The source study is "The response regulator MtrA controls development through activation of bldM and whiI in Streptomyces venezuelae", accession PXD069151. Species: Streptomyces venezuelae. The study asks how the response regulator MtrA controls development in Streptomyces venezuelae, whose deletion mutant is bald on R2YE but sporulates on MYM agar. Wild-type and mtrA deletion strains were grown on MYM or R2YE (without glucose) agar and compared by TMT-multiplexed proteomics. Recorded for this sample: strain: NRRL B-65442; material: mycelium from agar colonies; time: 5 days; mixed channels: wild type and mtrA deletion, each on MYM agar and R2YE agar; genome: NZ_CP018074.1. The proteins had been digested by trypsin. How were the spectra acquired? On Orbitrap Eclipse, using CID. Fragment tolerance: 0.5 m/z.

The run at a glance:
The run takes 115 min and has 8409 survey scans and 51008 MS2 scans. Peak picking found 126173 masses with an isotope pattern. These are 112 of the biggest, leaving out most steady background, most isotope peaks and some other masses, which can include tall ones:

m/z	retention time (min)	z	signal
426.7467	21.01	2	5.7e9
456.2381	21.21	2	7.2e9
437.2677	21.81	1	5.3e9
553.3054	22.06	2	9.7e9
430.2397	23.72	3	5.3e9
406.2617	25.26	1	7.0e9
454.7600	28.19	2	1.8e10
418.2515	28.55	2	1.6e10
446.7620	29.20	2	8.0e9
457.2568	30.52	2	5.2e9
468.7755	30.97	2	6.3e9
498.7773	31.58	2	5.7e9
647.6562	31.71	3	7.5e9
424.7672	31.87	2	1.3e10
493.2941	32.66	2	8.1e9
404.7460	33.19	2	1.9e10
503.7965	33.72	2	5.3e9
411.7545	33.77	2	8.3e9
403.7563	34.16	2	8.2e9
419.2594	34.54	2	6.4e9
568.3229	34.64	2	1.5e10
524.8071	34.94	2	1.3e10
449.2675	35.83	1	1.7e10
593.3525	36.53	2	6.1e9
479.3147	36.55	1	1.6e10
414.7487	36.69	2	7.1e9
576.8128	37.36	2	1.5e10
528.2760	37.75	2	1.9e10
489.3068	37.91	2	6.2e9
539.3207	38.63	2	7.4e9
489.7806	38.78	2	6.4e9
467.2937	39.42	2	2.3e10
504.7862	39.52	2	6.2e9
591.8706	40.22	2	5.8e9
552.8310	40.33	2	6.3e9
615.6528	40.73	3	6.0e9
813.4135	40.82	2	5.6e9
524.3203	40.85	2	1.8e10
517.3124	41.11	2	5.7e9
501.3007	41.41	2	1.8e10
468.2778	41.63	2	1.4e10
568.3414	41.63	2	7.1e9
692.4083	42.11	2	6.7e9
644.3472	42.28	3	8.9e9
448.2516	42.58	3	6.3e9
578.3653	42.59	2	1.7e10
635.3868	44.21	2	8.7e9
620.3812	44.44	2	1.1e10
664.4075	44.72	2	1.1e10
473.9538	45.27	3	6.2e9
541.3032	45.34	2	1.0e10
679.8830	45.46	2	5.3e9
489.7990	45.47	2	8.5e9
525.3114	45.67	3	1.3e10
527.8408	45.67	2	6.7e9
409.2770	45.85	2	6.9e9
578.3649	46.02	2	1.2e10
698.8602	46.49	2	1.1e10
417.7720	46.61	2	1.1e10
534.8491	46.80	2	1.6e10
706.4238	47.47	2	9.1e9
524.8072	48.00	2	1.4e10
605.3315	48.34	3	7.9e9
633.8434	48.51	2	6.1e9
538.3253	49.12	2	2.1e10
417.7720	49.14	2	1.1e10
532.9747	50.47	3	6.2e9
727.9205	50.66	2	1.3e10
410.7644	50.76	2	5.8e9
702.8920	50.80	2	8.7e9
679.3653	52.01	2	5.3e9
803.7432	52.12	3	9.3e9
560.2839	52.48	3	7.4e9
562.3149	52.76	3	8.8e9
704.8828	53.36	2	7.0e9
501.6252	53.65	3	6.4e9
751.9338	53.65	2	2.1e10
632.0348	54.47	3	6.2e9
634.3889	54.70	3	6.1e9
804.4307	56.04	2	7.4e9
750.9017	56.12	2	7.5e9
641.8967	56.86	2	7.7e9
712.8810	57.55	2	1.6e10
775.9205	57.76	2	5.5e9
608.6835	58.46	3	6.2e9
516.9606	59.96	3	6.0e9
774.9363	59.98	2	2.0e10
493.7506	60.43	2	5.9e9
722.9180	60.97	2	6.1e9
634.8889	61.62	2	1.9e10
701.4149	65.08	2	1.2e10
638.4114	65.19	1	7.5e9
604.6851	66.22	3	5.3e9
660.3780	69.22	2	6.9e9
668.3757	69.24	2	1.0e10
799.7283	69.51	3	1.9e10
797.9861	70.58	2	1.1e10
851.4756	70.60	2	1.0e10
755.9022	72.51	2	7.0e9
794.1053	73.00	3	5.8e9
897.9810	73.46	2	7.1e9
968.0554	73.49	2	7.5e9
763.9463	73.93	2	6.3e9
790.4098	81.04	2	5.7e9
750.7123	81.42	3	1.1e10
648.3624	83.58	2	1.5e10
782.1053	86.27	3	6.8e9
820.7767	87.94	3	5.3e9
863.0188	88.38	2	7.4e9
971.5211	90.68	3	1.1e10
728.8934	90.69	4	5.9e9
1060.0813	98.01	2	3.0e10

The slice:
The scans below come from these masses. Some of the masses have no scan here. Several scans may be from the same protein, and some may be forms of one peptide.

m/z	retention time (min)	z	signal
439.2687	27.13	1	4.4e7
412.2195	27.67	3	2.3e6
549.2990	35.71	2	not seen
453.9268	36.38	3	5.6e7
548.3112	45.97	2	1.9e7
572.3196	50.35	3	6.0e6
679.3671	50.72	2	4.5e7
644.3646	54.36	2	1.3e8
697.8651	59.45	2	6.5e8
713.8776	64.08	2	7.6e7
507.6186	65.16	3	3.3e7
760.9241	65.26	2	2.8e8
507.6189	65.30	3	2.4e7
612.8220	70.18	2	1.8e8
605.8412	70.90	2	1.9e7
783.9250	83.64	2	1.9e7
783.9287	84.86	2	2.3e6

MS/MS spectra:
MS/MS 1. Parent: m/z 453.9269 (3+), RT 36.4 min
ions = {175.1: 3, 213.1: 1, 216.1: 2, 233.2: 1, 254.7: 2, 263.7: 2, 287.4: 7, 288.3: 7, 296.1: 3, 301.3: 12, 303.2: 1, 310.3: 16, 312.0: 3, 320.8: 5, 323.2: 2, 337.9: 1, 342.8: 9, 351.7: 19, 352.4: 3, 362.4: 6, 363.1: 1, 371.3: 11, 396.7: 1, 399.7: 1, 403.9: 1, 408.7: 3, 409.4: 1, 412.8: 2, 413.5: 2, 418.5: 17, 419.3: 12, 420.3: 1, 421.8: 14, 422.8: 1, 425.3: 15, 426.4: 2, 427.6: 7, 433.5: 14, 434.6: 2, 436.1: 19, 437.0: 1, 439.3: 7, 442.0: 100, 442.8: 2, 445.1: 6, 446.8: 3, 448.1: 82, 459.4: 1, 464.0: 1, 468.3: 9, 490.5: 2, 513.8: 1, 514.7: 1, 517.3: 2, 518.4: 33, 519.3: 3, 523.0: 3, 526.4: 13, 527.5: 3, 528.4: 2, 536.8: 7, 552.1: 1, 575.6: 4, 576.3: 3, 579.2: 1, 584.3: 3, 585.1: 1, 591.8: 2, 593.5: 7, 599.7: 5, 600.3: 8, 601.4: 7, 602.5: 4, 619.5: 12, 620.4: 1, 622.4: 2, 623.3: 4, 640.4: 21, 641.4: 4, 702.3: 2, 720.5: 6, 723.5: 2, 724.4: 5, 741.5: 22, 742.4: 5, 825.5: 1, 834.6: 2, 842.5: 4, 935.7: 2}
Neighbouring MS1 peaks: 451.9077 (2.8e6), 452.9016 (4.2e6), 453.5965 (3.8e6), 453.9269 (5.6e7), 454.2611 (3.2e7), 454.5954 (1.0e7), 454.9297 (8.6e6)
Proposed sequence: [TMTpro]-NVTTNTHLR
Probability: 99%
Assigned peaks:
175.1 y1+
263.7 y4++
310.3 b3++
320.8 y5++
351.7 b4-H2O++
371.3 y6++
421.8 y7++
425.3 y3+
426.4 y3+ M+1
448.1 precursor-H2O+++
468.3 b6++
518.4 b2+
519.3 b2+ M+1
526.4 y4+
527.5 y4+ M+1
593.5 b8++
619.5 b3+
620.4 b3+ M+1
640.4 y5+
641.4 y5+ M+1
720.5 b4+
724.4 y6-NH3+
741.5 y6+
742.4 y6+ M+1
834.6 b5+
842.5 y7+

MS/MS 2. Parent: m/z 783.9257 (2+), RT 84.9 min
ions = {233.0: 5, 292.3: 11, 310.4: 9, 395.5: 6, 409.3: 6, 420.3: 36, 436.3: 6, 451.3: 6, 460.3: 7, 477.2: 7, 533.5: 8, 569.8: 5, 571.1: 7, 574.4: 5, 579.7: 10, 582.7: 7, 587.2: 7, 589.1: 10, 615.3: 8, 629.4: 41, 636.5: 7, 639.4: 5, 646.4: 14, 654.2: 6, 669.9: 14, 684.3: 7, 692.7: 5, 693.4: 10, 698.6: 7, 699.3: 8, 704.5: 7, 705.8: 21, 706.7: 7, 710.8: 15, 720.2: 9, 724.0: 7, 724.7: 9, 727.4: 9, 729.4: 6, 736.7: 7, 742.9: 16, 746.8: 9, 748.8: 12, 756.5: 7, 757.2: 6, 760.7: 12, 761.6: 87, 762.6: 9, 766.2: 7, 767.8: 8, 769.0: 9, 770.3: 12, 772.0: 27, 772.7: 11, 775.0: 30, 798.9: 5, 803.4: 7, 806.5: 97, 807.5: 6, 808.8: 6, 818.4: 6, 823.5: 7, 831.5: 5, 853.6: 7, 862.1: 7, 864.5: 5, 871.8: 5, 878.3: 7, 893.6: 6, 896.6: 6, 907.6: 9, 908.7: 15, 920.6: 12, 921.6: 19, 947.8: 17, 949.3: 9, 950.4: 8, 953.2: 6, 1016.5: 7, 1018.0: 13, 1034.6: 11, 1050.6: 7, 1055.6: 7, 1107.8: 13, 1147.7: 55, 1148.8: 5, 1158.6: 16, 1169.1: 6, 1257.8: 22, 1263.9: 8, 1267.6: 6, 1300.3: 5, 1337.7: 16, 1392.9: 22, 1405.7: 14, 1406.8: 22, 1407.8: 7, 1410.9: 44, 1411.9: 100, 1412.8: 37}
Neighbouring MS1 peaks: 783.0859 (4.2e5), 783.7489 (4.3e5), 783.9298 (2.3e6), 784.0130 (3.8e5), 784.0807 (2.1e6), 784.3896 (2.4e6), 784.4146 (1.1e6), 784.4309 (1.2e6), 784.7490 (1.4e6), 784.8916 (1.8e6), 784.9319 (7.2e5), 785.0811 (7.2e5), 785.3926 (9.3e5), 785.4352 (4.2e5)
Proposed sequence: [TMTpro]-DLLDFAAGGVER
Probability: 99%
Assigned peaks:
420.3 b1+
460.3 y4+
533.5 b2+
761.6 b4+
762.6 b4+ M+1
775.0 precursor-H2O++
806.5 y8+
807.5 y8+ M+1
908.7 b5+
921.6 y9+
1034.6 y10+
1050.6 b7+
1107.8 b8+
1147.7 y11+
1148.8 y11+ M+1
1263.9 b10+
1392.9 b11+

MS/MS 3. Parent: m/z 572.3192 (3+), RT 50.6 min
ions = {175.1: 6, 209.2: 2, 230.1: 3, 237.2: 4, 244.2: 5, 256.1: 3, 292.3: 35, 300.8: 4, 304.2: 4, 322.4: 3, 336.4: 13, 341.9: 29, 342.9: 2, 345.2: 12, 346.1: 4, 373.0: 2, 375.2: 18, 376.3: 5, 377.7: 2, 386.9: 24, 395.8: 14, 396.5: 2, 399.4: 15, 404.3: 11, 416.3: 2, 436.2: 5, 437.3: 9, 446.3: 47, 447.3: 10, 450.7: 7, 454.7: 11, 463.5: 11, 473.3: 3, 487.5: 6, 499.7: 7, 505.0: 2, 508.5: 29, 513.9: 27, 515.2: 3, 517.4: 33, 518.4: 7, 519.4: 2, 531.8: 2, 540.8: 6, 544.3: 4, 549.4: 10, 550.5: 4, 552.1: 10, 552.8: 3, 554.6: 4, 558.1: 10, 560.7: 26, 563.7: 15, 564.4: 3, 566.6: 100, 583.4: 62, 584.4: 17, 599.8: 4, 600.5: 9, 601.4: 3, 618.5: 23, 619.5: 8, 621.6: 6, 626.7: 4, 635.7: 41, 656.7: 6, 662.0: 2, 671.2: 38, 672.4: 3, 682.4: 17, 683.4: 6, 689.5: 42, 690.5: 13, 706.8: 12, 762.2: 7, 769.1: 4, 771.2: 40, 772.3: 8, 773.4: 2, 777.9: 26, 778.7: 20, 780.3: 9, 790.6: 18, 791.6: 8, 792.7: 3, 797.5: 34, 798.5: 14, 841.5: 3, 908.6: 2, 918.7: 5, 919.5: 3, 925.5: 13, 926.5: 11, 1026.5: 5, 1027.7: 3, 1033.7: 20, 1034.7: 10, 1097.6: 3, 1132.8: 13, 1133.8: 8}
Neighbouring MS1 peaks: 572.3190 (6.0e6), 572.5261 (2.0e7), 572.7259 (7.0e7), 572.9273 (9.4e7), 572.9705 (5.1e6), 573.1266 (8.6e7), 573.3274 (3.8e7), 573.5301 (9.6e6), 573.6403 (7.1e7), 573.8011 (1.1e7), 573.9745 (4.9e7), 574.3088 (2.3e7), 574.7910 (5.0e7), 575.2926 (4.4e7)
Proposed sequence: [TMTpro]-VLTATQDVHAAER
Probability: 99%
Assigned peaks:
175.1 y1+
292.3 y5++
304.2 y2+
341.9 y6++
375.2 y3+
399.4 y7++
404.3 b1+
446.3 y4+
447.3 y4+ M+1
463.5 y8++
508.5 b7-H2O++
513.9 y9++
517.4 b2+ or b7++
549.4 y10++
558.1 b8-H2O++
566.6 precursor-H2O+++
583.4 y5+
584.4 y5+ M+1
600.5 b3-H2O+
601.4 b3-H2O+ M+1
618.5 b3+
619.5 b3+ M+1
635.7 b9++
671.2 b10++
682.4 y6+
683.4 y6+ M+1
689.5 b4+
690.5 b4+ M+1
706.8 b11++
771.2 b12++
790.6 b5+
791.6 b5+ M+1
797.5 y7+
798.5 y7+ M+1
918.7 b6+
919.5 b6+ M+1
925.5 y8+
1026.5 y9+
1027.7 y9+ M+1
1033.7 b7+
1034.7 b7+ M+1
1097.6 y10+
1132.8 b8+
1133.8 b8+ M+1

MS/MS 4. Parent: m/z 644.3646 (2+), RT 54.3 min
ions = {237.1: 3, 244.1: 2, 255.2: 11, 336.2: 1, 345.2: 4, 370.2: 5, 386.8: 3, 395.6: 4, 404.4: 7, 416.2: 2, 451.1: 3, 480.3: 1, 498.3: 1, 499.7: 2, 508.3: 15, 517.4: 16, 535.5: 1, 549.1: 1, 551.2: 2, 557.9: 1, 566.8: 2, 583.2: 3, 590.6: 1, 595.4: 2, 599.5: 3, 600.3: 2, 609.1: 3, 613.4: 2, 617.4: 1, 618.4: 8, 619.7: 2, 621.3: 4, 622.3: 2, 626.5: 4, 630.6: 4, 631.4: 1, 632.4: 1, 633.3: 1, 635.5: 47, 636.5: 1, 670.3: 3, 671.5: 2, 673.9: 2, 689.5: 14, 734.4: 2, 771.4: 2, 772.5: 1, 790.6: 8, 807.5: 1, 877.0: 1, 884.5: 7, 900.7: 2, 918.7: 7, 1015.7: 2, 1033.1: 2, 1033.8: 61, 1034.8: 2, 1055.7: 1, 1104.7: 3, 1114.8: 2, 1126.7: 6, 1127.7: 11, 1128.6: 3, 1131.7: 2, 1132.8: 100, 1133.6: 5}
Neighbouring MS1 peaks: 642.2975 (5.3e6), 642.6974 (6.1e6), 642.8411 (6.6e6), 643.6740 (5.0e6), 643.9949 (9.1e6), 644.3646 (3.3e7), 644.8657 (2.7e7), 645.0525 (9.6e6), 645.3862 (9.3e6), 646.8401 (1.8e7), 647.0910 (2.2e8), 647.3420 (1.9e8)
Relative to scan 3, the neutral mass is about 427.22 Da lighter. Shared peaks include that scan's b1+, b3+, b4+, b5+, b6+, b7+ and b8+. Shifted by that mass: that scan's y6+ to 255.2 (y2+ here), y7+ to 370.2 (y3+ here), y10+ to 670.3 (y6+ here).
Proposed sequence: [TMTpro]-VLTATQDVH
Probability: 99%
Assigned peaks:
237.1 y2-H2O+
255.2 y2+
370.2 y3+
404.4 b1+
517.4 b2+
618.4 b3+
635.5 precursor-H2O++
670.3 y6+
689.5 b4+
771.4 y7+
790.6 b5+
884.5 y8+
918.7 b6+
1033.8 b7+
1034.8 b7+ M+1
1104.7 a8+
1132.8 b8+

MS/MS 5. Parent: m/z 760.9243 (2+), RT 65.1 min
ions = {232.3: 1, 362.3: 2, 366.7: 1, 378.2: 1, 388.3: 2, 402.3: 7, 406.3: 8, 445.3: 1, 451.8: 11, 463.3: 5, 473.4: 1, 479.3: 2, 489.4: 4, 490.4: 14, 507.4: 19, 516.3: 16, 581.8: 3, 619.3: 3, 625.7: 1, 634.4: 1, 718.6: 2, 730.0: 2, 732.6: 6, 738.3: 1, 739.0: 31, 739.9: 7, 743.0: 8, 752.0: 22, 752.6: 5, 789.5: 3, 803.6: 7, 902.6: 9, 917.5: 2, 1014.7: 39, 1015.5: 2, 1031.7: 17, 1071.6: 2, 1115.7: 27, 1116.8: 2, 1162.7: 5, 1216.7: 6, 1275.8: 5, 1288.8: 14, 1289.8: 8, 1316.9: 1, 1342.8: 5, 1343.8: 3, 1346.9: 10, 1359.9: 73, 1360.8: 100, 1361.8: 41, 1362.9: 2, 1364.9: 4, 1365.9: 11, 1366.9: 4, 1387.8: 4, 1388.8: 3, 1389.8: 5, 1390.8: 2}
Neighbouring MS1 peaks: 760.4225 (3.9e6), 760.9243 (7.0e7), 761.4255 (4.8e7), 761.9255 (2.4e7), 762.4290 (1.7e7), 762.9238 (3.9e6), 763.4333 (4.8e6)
Proposed sequence: [TMTpro]-TTPQAVEMLAR
Probability: 99%
Assigned peaks:
406.3 b1+
489.4 b2-H2O+
490.4 y4+
507.4 b2+
619.3 y5+
732.6 b4+
752.0 precursor-H2O++
789.5 y7+
803.6 b5+
902.6 b6+
1014.7 y9+
1031.7 b7+
1115.7 y10+
1116.8 y10+ M+1
1162.7 b8+
1275.8 b9+
1346.9 b10+

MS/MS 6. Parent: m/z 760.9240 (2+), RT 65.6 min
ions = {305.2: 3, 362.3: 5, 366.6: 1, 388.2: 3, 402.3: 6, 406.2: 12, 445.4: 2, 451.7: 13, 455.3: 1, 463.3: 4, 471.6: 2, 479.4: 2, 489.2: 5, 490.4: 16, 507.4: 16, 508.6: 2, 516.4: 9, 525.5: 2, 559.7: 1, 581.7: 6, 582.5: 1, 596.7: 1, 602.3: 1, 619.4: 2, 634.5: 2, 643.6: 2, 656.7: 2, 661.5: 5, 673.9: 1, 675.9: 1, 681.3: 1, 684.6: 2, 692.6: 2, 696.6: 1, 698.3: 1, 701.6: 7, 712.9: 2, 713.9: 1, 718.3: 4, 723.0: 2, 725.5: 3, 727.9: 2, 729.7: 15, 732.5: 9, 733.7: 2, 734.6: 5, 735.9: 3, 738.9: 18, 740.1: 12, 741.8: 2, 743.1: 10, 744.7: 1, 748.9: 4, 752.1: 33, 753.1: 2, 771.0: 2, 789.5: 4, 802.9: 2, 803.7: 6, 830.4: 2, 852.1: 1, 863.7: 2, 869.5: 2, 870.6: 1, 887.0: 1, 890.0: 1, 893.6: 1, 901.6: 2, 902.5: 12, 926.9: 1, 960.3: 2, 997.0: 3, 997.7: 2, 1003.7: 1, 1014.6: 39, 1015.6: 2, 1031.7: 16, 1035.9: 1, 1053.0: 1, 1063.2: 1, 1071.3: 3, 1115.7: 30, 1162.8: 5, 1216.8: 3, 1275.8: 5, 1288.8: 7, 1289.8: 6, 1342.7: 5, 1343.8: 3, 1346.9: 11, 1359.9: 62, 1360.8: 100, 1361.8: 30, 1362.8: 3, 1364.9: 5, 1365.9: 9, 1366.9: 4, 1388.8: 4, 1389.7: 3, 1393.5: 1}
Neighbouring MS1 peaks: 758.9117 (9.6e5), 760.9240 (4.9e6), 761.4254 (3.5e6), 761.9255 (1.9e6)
Same precursor as scan 5. Shared peaks include that scan's b8+, b9+, b10+, y4+, y5+, y7+, y9+ and y10+.
Proposed sequence: [TMTpro]-TTPQAVEMLAR
Probability: 99%
Assigned peaks:
406.2 b1+
479.4 a2+
490.4 y4+
507.4 b2+
508.6 b2+ M+1
619.4 y5+
732.5 b4+
752.1 precursor-H2O++
789.5 y7+
803.7 b5+
902.5 b6+
1014.6 y9+
1015.6 y9+ M+1
1031.7 b7+
1115.7 y10+
1162.8 b8+
1275.8 b9+
1346.9 b10+

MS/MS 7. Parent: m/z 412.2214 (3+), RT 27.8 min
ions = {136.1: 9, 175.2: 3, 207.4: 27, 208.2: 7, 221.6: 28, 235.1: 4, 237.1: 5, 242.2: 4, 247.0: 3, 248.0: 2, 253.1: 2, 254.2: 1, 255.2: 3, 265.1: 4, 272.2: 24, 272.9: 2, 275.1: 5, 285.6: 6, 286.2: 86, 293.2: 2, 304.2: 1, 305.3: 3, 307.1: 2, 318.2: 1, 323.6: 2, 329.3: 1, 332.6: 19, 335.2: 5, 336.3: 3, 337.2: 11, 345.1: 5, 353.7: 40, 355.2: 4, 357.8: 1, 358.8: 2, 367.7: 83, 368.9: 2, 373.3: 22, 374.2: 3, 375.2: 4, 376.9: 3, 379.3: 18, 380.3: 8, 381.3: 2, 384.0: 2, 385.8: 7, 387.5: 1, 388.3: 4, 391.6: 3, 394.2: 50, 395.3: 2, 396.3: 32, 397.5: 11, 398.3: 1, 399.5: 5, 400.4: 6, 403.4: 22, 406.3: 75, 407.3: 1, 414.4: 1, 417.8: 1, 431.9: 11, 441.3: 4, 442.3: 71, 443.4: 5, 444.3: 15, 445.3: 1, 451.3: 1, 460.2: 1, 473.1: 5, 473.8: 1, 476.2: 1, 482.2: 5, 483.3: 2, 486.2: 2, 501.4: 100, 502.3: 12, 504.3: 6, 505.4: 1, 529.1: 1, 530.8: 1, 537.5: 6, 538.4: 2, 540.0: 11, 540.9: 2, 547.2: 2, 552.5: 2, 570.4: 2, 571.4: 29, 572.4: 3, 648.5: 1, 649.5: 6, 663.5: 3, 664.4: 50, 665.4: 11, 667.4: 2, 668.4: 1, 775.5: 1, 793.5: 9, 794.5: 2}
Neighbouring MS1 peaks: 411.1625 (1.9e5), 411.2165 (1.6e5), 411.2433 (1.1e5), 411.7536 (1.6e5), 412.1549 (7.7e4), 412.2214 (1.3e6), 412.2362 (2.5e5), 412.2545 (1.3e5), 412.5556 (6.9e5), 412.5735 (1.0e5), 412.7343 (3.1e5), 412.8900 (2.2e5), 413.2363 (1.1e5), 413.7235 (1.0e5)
Proposed sequence: [TMTpro]-HEYGATPR
Probability: 99%
Assigned peaks:
136.1 imm. Y
175.2 y1+
221.6 b1++
255.2 y2-NH3+
272.2 y2+
286.2 b2++
332.6 y6++
367.7 b3++
373.3 y3+
374.2 y3+ M+1
396.3 b4++
406.3 precursor-H2O+++
431.9 b5++
442.3 b1+
443.4 b1+ M+1
444.3 y4+
445.3 y4+ M+1
501.4 y5+
502.3 y5+ M+1
571.4 b2+
572.4 b2+ M+1
664.4 y6+
665.4 y6+ M+1
793.5 y7+
794.5 y7+ M+1

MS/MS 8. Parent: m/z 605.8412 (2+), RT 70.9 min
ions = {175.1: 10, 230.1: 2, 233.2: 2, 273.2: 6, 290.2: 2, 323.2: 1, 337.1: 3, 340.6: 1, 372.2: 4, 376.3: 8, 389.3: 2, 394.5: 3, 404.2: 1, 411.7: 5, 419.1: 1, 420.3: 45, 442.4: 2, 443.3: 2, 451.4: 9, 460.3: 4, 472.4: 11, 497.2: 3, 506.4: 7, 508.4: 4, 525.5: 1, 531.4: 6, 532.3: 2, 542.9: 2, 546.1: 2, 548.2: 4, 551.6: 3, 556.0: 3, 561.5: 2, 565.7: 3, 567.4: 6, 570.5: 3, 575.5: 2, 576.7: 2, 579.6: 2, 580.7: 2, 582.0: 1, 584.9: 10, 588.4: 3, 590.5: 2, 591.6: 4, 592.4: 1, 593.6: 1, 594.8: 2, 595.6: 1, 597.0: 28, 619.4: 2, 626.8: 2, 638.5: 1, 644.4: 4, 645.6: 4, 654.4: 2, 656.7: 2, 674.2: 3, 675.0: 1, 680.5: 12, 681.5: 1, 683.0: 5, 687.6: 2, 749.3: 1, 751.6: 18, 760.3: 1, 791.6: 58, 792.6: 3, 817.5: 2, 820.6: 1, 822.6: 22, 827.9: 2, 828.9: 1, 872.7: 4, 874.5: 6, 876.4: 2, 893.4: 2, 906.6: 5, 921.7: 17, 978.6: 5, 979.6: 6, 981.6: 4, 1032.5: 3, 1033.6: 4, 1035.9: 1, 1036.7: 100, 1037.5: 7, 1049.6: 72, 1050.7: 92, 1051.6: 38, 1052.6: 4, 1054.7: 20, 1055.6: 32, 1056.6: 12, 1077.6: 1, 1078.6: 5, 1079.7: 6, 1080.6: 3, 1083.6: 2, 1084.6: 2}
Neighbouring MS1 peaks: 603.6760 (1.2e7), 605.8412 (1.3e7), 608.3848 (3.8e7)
Proposed sequence: [TMTpro]-DFLAAVDR
Probability: 99%
Assigned peaks:
175.1 y1+
273.2 y2-NH3+
372.2 y3-NH3+
420.3 b1+
443.3 y4-NH3+
460.3 y4+
531.4 y5+
532.3 y5+ M+1
567.4 b2+
597.0 precursor-H2O++
644.4 y6+
680.5 b3+
681.5 b3+ M+1
751.6 b4+
791.6 y7+
792.6 y7+ M+1
822.6 b5+
921.7 b6+
1036.7 b7+
1037.5 b7+ M+1

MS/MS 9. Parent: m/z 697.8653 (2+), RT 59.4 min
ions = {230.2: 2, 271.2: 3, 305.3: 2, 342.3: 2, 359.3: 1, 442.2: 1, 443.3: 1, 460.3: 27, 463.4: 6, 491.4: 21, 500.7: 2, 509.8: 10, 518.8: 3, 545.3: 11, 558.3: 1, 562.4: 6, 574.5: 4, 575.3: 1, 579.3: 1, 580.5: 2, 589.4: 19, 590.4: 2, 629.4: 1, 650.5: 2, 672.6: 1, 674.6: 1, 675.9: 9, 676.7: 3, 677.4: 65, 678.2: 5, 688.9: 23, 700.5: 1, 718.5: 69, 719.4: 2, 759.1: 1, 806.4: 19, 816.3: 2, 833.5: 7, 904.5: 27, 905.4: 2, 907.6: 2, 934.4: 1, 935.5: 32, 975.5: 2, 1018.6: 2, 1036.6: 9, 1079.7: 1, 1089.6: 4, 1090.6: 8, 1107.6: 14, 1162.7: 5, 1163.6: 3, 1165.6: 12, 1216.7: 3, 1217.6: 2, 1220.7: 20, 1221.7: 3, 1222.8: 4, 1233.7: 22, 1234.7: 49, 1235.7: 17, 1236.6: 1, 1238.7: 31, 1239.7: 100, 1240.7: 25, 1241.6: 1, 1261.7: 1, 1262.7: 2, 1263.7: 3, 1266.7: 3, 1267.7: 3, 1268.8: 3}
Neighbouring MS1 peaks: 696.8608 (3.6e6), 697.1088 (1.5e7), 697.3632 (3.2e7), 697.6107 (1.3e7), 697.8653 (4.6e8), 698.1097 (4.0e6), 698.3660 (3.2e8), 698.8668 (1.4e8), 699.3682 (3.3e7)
Proposed sequence: [TMTpro]-WADEETALR
Probability: 99%
Assigned peaks:
271.2 y2-NH3+
359.3 y3+
460.3 y4+
463.4 a1+
491.4 b1+
562.4 b2+
589.4 y5+
590.4 y5+ M+1
677.4 b3+
678.2 b3+ M+1
688.9 precursor-H2O++
718.5 y6+
719.4 y6+ M+1
806.4 b4+
833.5 y7+
904.5 y8+
905.4 y8+ M+1
935.5 b5+
1018.6 b6-H2O+
1036.6 b6+
1089.6 b7-H2O+
1090.6 b7-NH3+
1107.6 b7+
1220.7 b8+
1221.7 b8+ M+1

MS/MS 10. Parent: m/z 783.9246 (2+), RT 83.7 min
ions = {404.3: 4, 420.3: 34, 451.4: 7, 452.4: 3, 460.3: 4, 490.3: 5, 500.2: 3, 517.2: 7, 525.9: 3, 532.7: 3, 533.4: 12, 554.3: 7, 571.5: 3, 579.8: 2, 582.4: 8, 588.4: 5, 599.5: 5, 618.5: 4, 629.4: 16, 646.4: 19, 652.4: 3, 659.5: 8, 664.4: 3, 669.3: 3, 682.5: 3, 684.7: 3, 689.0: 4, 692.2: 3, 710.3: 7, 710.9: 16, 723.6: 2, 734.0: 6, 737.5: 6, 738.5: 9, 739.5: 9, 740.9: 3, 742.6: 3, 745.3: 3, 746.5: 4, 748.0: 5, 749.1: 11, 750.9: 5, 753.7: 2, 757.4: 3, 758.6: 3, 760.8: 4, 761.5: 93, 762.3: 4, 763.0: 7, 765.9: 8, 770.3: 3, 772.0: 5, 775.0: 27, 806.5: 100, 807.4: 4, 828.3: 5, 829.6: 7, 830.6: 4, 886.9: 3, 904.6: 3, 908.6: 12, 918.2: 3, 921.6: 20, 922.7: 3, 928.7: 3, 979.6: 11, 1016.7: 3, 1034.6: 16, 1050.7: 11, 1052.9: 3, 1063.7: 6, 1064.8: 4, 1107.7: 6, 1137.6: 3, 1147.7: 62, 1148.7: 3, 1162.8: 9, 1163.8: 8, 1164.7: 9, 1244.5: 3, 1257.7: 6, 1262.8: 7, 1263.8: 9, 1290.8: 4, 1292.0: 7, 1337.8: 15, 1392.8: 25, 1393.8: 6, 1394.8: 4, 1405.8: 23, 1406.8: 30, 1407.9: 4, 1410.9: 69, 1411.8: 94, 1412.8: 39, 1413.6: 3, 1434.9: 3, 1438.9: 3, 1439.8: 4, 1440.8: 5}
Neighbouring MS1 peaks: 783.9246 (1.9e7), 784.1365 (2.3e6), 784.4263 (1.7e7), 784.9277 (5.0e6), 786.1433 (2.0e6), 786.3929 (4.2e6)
Same precursor as scan 2. Shared peaks include that scan's b8+, b10+, b11+, y4+, y8+, y9+, y10+ and y11+.
Proposed sequence: [TMTpro]-DLLDFAAGGVER
Probability: 99%
Assigned peaks:
420.3 b1+
460.3 y4+
533.4 b2+
588.4 y6+
618.5 a3+
646.4 b3+
659.5 y7+
761.5 b4+
775.0 precursor-H2O++
806.5 y8+
807.4 y8+ M+1
908.6 b5+
921.6 y9+
922.7 y9+ M+1
979.6 b6+
1016.7 y10-H2O+
1034.6 y10+
1050.7 b7+
1107.7 b8+
1147.7 y11+
1148.7 y11+ M+1
1164.7 b9+
1263.8 b10+
1392.8 b11+
1393.8 b11+ M+1

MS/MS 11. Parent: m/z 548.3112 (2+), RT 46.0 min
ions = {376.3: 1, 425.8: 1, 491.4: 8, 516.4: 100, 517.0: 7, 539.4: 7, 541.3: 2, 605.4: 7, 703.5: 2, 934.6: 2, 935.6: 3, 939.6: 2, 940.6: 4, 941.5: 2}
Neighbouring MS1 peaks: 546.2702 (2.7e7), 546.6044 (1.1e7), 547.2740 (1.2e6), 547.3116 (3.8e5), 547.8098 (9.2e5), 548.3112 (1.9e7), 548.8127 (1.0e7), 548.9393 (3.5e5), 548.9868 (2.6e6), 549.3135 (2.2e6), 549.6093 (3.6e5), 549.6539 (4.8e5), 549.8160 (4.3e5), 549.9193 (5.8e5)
Proposed sequence: [TMTpro]-ADIVM[Oxidation]AR
Probability: 80%
Assigned peaks:
491.4 b2+
539.4 precursor-H2O++
605.4 y5+

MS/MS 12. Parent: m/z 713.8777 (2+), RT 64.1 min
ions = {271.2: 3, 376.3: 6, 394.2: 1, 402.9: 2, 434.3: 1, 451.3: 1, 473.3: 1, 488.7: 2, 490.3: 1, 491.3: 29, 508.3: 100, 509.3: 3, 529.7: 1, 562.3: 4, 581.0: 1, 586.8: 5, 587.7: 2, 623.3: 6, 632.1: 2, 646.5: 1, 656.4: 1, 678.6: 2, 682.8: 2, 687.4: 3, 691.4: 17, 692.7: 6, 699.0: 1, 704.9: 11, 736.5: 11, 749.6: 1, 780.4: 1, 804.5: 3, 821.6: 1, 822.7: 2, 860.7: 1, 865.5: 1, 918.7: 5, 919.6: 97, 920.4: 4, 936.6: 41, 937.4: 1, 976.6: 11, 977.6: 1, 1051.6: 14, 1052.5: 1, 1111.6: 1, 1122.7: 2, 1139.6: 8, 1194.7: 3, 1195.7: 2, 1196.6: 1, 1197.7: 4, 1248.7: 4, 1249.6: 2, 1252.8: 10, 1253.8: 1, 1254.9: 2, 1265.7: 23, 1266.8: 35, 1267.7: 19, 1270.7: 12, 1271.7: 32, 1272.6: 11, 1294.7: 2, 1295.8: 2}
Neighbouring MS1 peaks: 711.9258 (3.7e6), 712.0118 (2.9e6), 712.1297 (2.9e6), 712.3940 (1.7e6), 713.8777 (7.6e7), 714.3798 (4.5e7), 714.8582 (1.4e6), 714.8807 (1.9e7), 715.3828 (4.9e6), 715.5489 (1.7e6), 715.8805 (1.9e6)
Proposed sequence: [TMTpro]-ADAELDGYLR
Probability: 99%
Assigned peaks:
271.2 y2-NH3+
376.3 b1+
451.3 y3+
491.3 b2+
508.3 y4+
509.3 y4+ M+1
562.3 b3+
623.3 y5+
691.4 b4+
704.9 precursor-H2O++
736.5 y6+
804.5 b5+
919.6 b6+
920.4 b6+ M+1
936.6 y8+
937.4 y8+ M+1
976.6 b7+
977.6 b7+ M+1
1051.6 y9+
1052.5 y9+ M+1
1122.7 b8-NH3+
1139.6 b8+
1252.8 b9+
1253.8 b9+ M+1

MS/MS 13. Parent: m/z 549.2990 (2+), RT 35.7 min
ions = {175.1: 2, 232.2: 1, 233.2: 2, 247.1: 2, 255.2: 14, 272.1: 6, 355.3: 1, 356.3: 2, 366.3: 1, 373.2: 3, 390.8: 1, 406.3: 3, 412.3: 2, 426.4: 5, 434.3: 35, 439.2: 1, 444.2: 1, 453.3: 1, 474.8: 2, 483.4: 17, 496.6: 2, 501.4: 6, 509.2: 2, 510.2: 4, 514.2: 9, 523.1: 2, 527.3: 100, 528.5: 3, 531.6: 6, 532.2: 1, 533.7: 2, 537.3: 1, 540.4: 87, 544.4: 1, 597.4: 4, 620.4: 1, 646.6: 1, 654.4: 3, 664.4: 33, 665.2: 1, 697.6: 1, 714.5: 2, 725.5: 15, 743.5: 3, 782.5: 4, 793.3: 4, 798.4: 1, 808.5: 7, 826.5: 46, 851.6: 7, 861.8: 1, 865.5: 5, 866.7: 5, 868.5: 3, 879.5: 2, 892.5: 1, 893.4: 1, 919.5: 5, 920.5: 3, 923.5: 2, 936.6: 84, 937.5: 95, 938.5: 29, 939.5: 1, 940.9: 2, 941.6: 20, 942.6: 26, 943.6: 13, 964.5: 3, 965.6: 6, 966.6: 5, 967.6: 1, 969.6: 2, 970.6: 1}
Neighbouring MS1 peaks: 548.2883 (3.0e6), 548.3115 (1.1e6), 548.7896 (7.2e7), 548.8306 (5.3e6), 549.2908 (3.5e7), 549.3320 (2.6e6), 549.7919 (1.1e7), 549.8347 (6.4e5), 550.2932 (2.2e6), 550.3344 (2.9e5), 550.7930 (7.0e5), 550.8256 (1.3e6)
Compared with scan 7, this peptide measures about 137.06 Da lighter. The peaks in common include that scan's y2+, y3+, y5+ and y6+. Shifted by that mass: scan 7's b2+ to 434.3 (b1+ here).
Proposed sequence: [TMTpro]-EYGATPR
Probability: 99%
Assigned peaks:
255.2 y2-NH3+
272.1 y2+
373.2 y3+
406.3 a1+
426.4 y4-H2O+
434.3 b1+
483.4 y5-H2O+
501.4 y5+
540.4 precursor-H2O++
597.4 b2+
654.4 b3+
664.4 y6+
725.5 b4+
808.5 b5-H2O+
826.5 b5+
923.5 b6+

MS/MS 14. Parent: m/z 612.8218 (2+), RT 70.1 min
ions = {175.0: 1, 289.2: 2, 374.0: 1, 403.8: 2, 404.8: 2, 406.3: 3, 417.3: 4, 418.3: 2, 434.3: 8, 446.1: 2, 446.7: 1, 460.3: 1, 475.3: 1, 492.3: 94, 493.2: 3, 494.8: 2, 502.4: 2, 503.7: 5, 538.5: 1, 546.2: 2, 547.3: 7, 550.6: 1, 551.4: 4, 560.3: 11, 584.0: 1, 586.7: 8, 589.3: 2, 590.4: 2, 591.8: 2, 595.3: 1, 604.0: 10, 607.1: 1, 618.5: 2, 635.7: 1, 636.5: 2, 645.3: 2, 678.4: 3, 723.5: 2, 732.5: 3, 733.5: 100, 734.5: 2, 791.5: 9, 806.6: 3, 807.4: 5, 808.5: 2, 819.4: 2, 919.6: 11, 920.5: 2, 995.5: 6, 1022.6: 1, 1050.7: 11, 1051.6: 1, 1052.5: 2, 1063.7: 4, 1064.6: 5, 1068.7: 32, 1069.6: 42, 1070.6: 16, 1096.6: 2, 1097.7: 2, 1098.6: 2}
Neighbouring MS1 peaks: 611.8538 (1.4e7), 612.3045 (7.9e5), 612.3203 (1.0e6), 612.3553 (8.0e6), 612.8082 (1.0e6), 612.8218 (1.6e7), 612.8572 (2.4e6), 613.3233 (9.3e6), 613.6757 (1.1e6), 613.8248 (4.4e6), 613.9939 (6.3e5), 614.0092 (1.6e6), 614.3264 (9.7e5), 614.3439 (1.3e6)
Proposed sequence: [TMTpro]-ELADWMR
Probability: 99%
Assigned peaks:
289.2 y2-NH3+
406.3 a1+
434.3 b1+
492.3 y3+
493.2 y3+ M+1
547.3 b2+
604.0 precursor-H2O++
678.4 y5+
733.5 b4+
734.5 b4+ M+1
791.5 y6+
919.6 b5+
920.5 b5+ M+1
1050.7 b6+
1051.6 b6+ M+1

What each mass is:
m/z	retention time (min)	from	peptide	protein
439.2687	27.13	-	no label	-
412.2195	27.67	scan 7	[TMTpro]-HEYGATPR	Carboxypeptidase (A0A5P2ARF3)
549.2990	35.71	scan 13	[TMTpro]-EYGATPR	Carboxypeptidase (A0A5P2ARF3)
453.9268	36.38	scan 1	[TMTpro]-NVTTNTHLR	arcA
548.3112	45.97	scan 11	[TMTpro]-ADIVM[Oxidation]AR (uncertain)	Mg-protoporphyrin IX chelatase (A0A5P2AZG0), if the peptide is right
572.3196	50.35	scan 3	[TMTpro]-VLTATQDVHAAER	arcA
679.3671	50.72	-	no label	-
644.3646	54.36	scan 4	[TMTpro]-VLTATQDVH	arcA
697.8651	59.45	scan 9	[TMTpro]-WADEETALR	Mg-protoporphyrin IX chelatase (A0A5P2AZG0)
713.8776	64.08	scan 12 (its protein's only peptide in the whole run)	[TMTpro]-ADAELDGYLR	LysR family transcriptional regulator (A0A5P2AX06) (rests on one peptide)
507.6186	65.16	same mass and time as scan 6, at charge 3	[TMTpro]-TTPQAVEMLAR	arcA
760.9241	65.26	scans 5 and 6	[TMTpro]-TTPQAVEMLAR	arcA
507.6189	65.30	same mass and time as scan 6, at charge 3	[TMTpro]-TTPQAVEMLAR	arcA
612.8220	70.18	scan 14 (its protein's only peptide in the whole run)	[TMTpro]-ELADWMR	Appr-1-p processing protein (A0A5P2CZR2) (rests on one peptide)
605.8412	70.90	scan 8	[TMTpro]-DFLAAVDR	Carboxypeptidase (A0A5P2ARF3)
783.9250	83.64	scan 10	[TMTpro]-DLLDFAAGGVER	Aldehyde dehydrogenase (A0A5P2AY55)
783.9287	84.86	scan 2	[TMTpro]-DLLDFAAGGVER	Aldehyde dehydrogenase (A0A5P2AY55)

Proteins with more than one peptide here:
- Scans 1, 3, 4, 5 and 6: 4 peptides of Arginine deiminase (arcA, A0A5P2AN56). These scans cover residues 239-249, 334-346 and 369-377 of its 410 residues.
- Scans 7, 8 and 13: 3 peptides of Carboxypeptidase (DEJ46_06855, A0A5P2ARF3). These scans cover residues 64-71 and 198-205 of its 435 residues.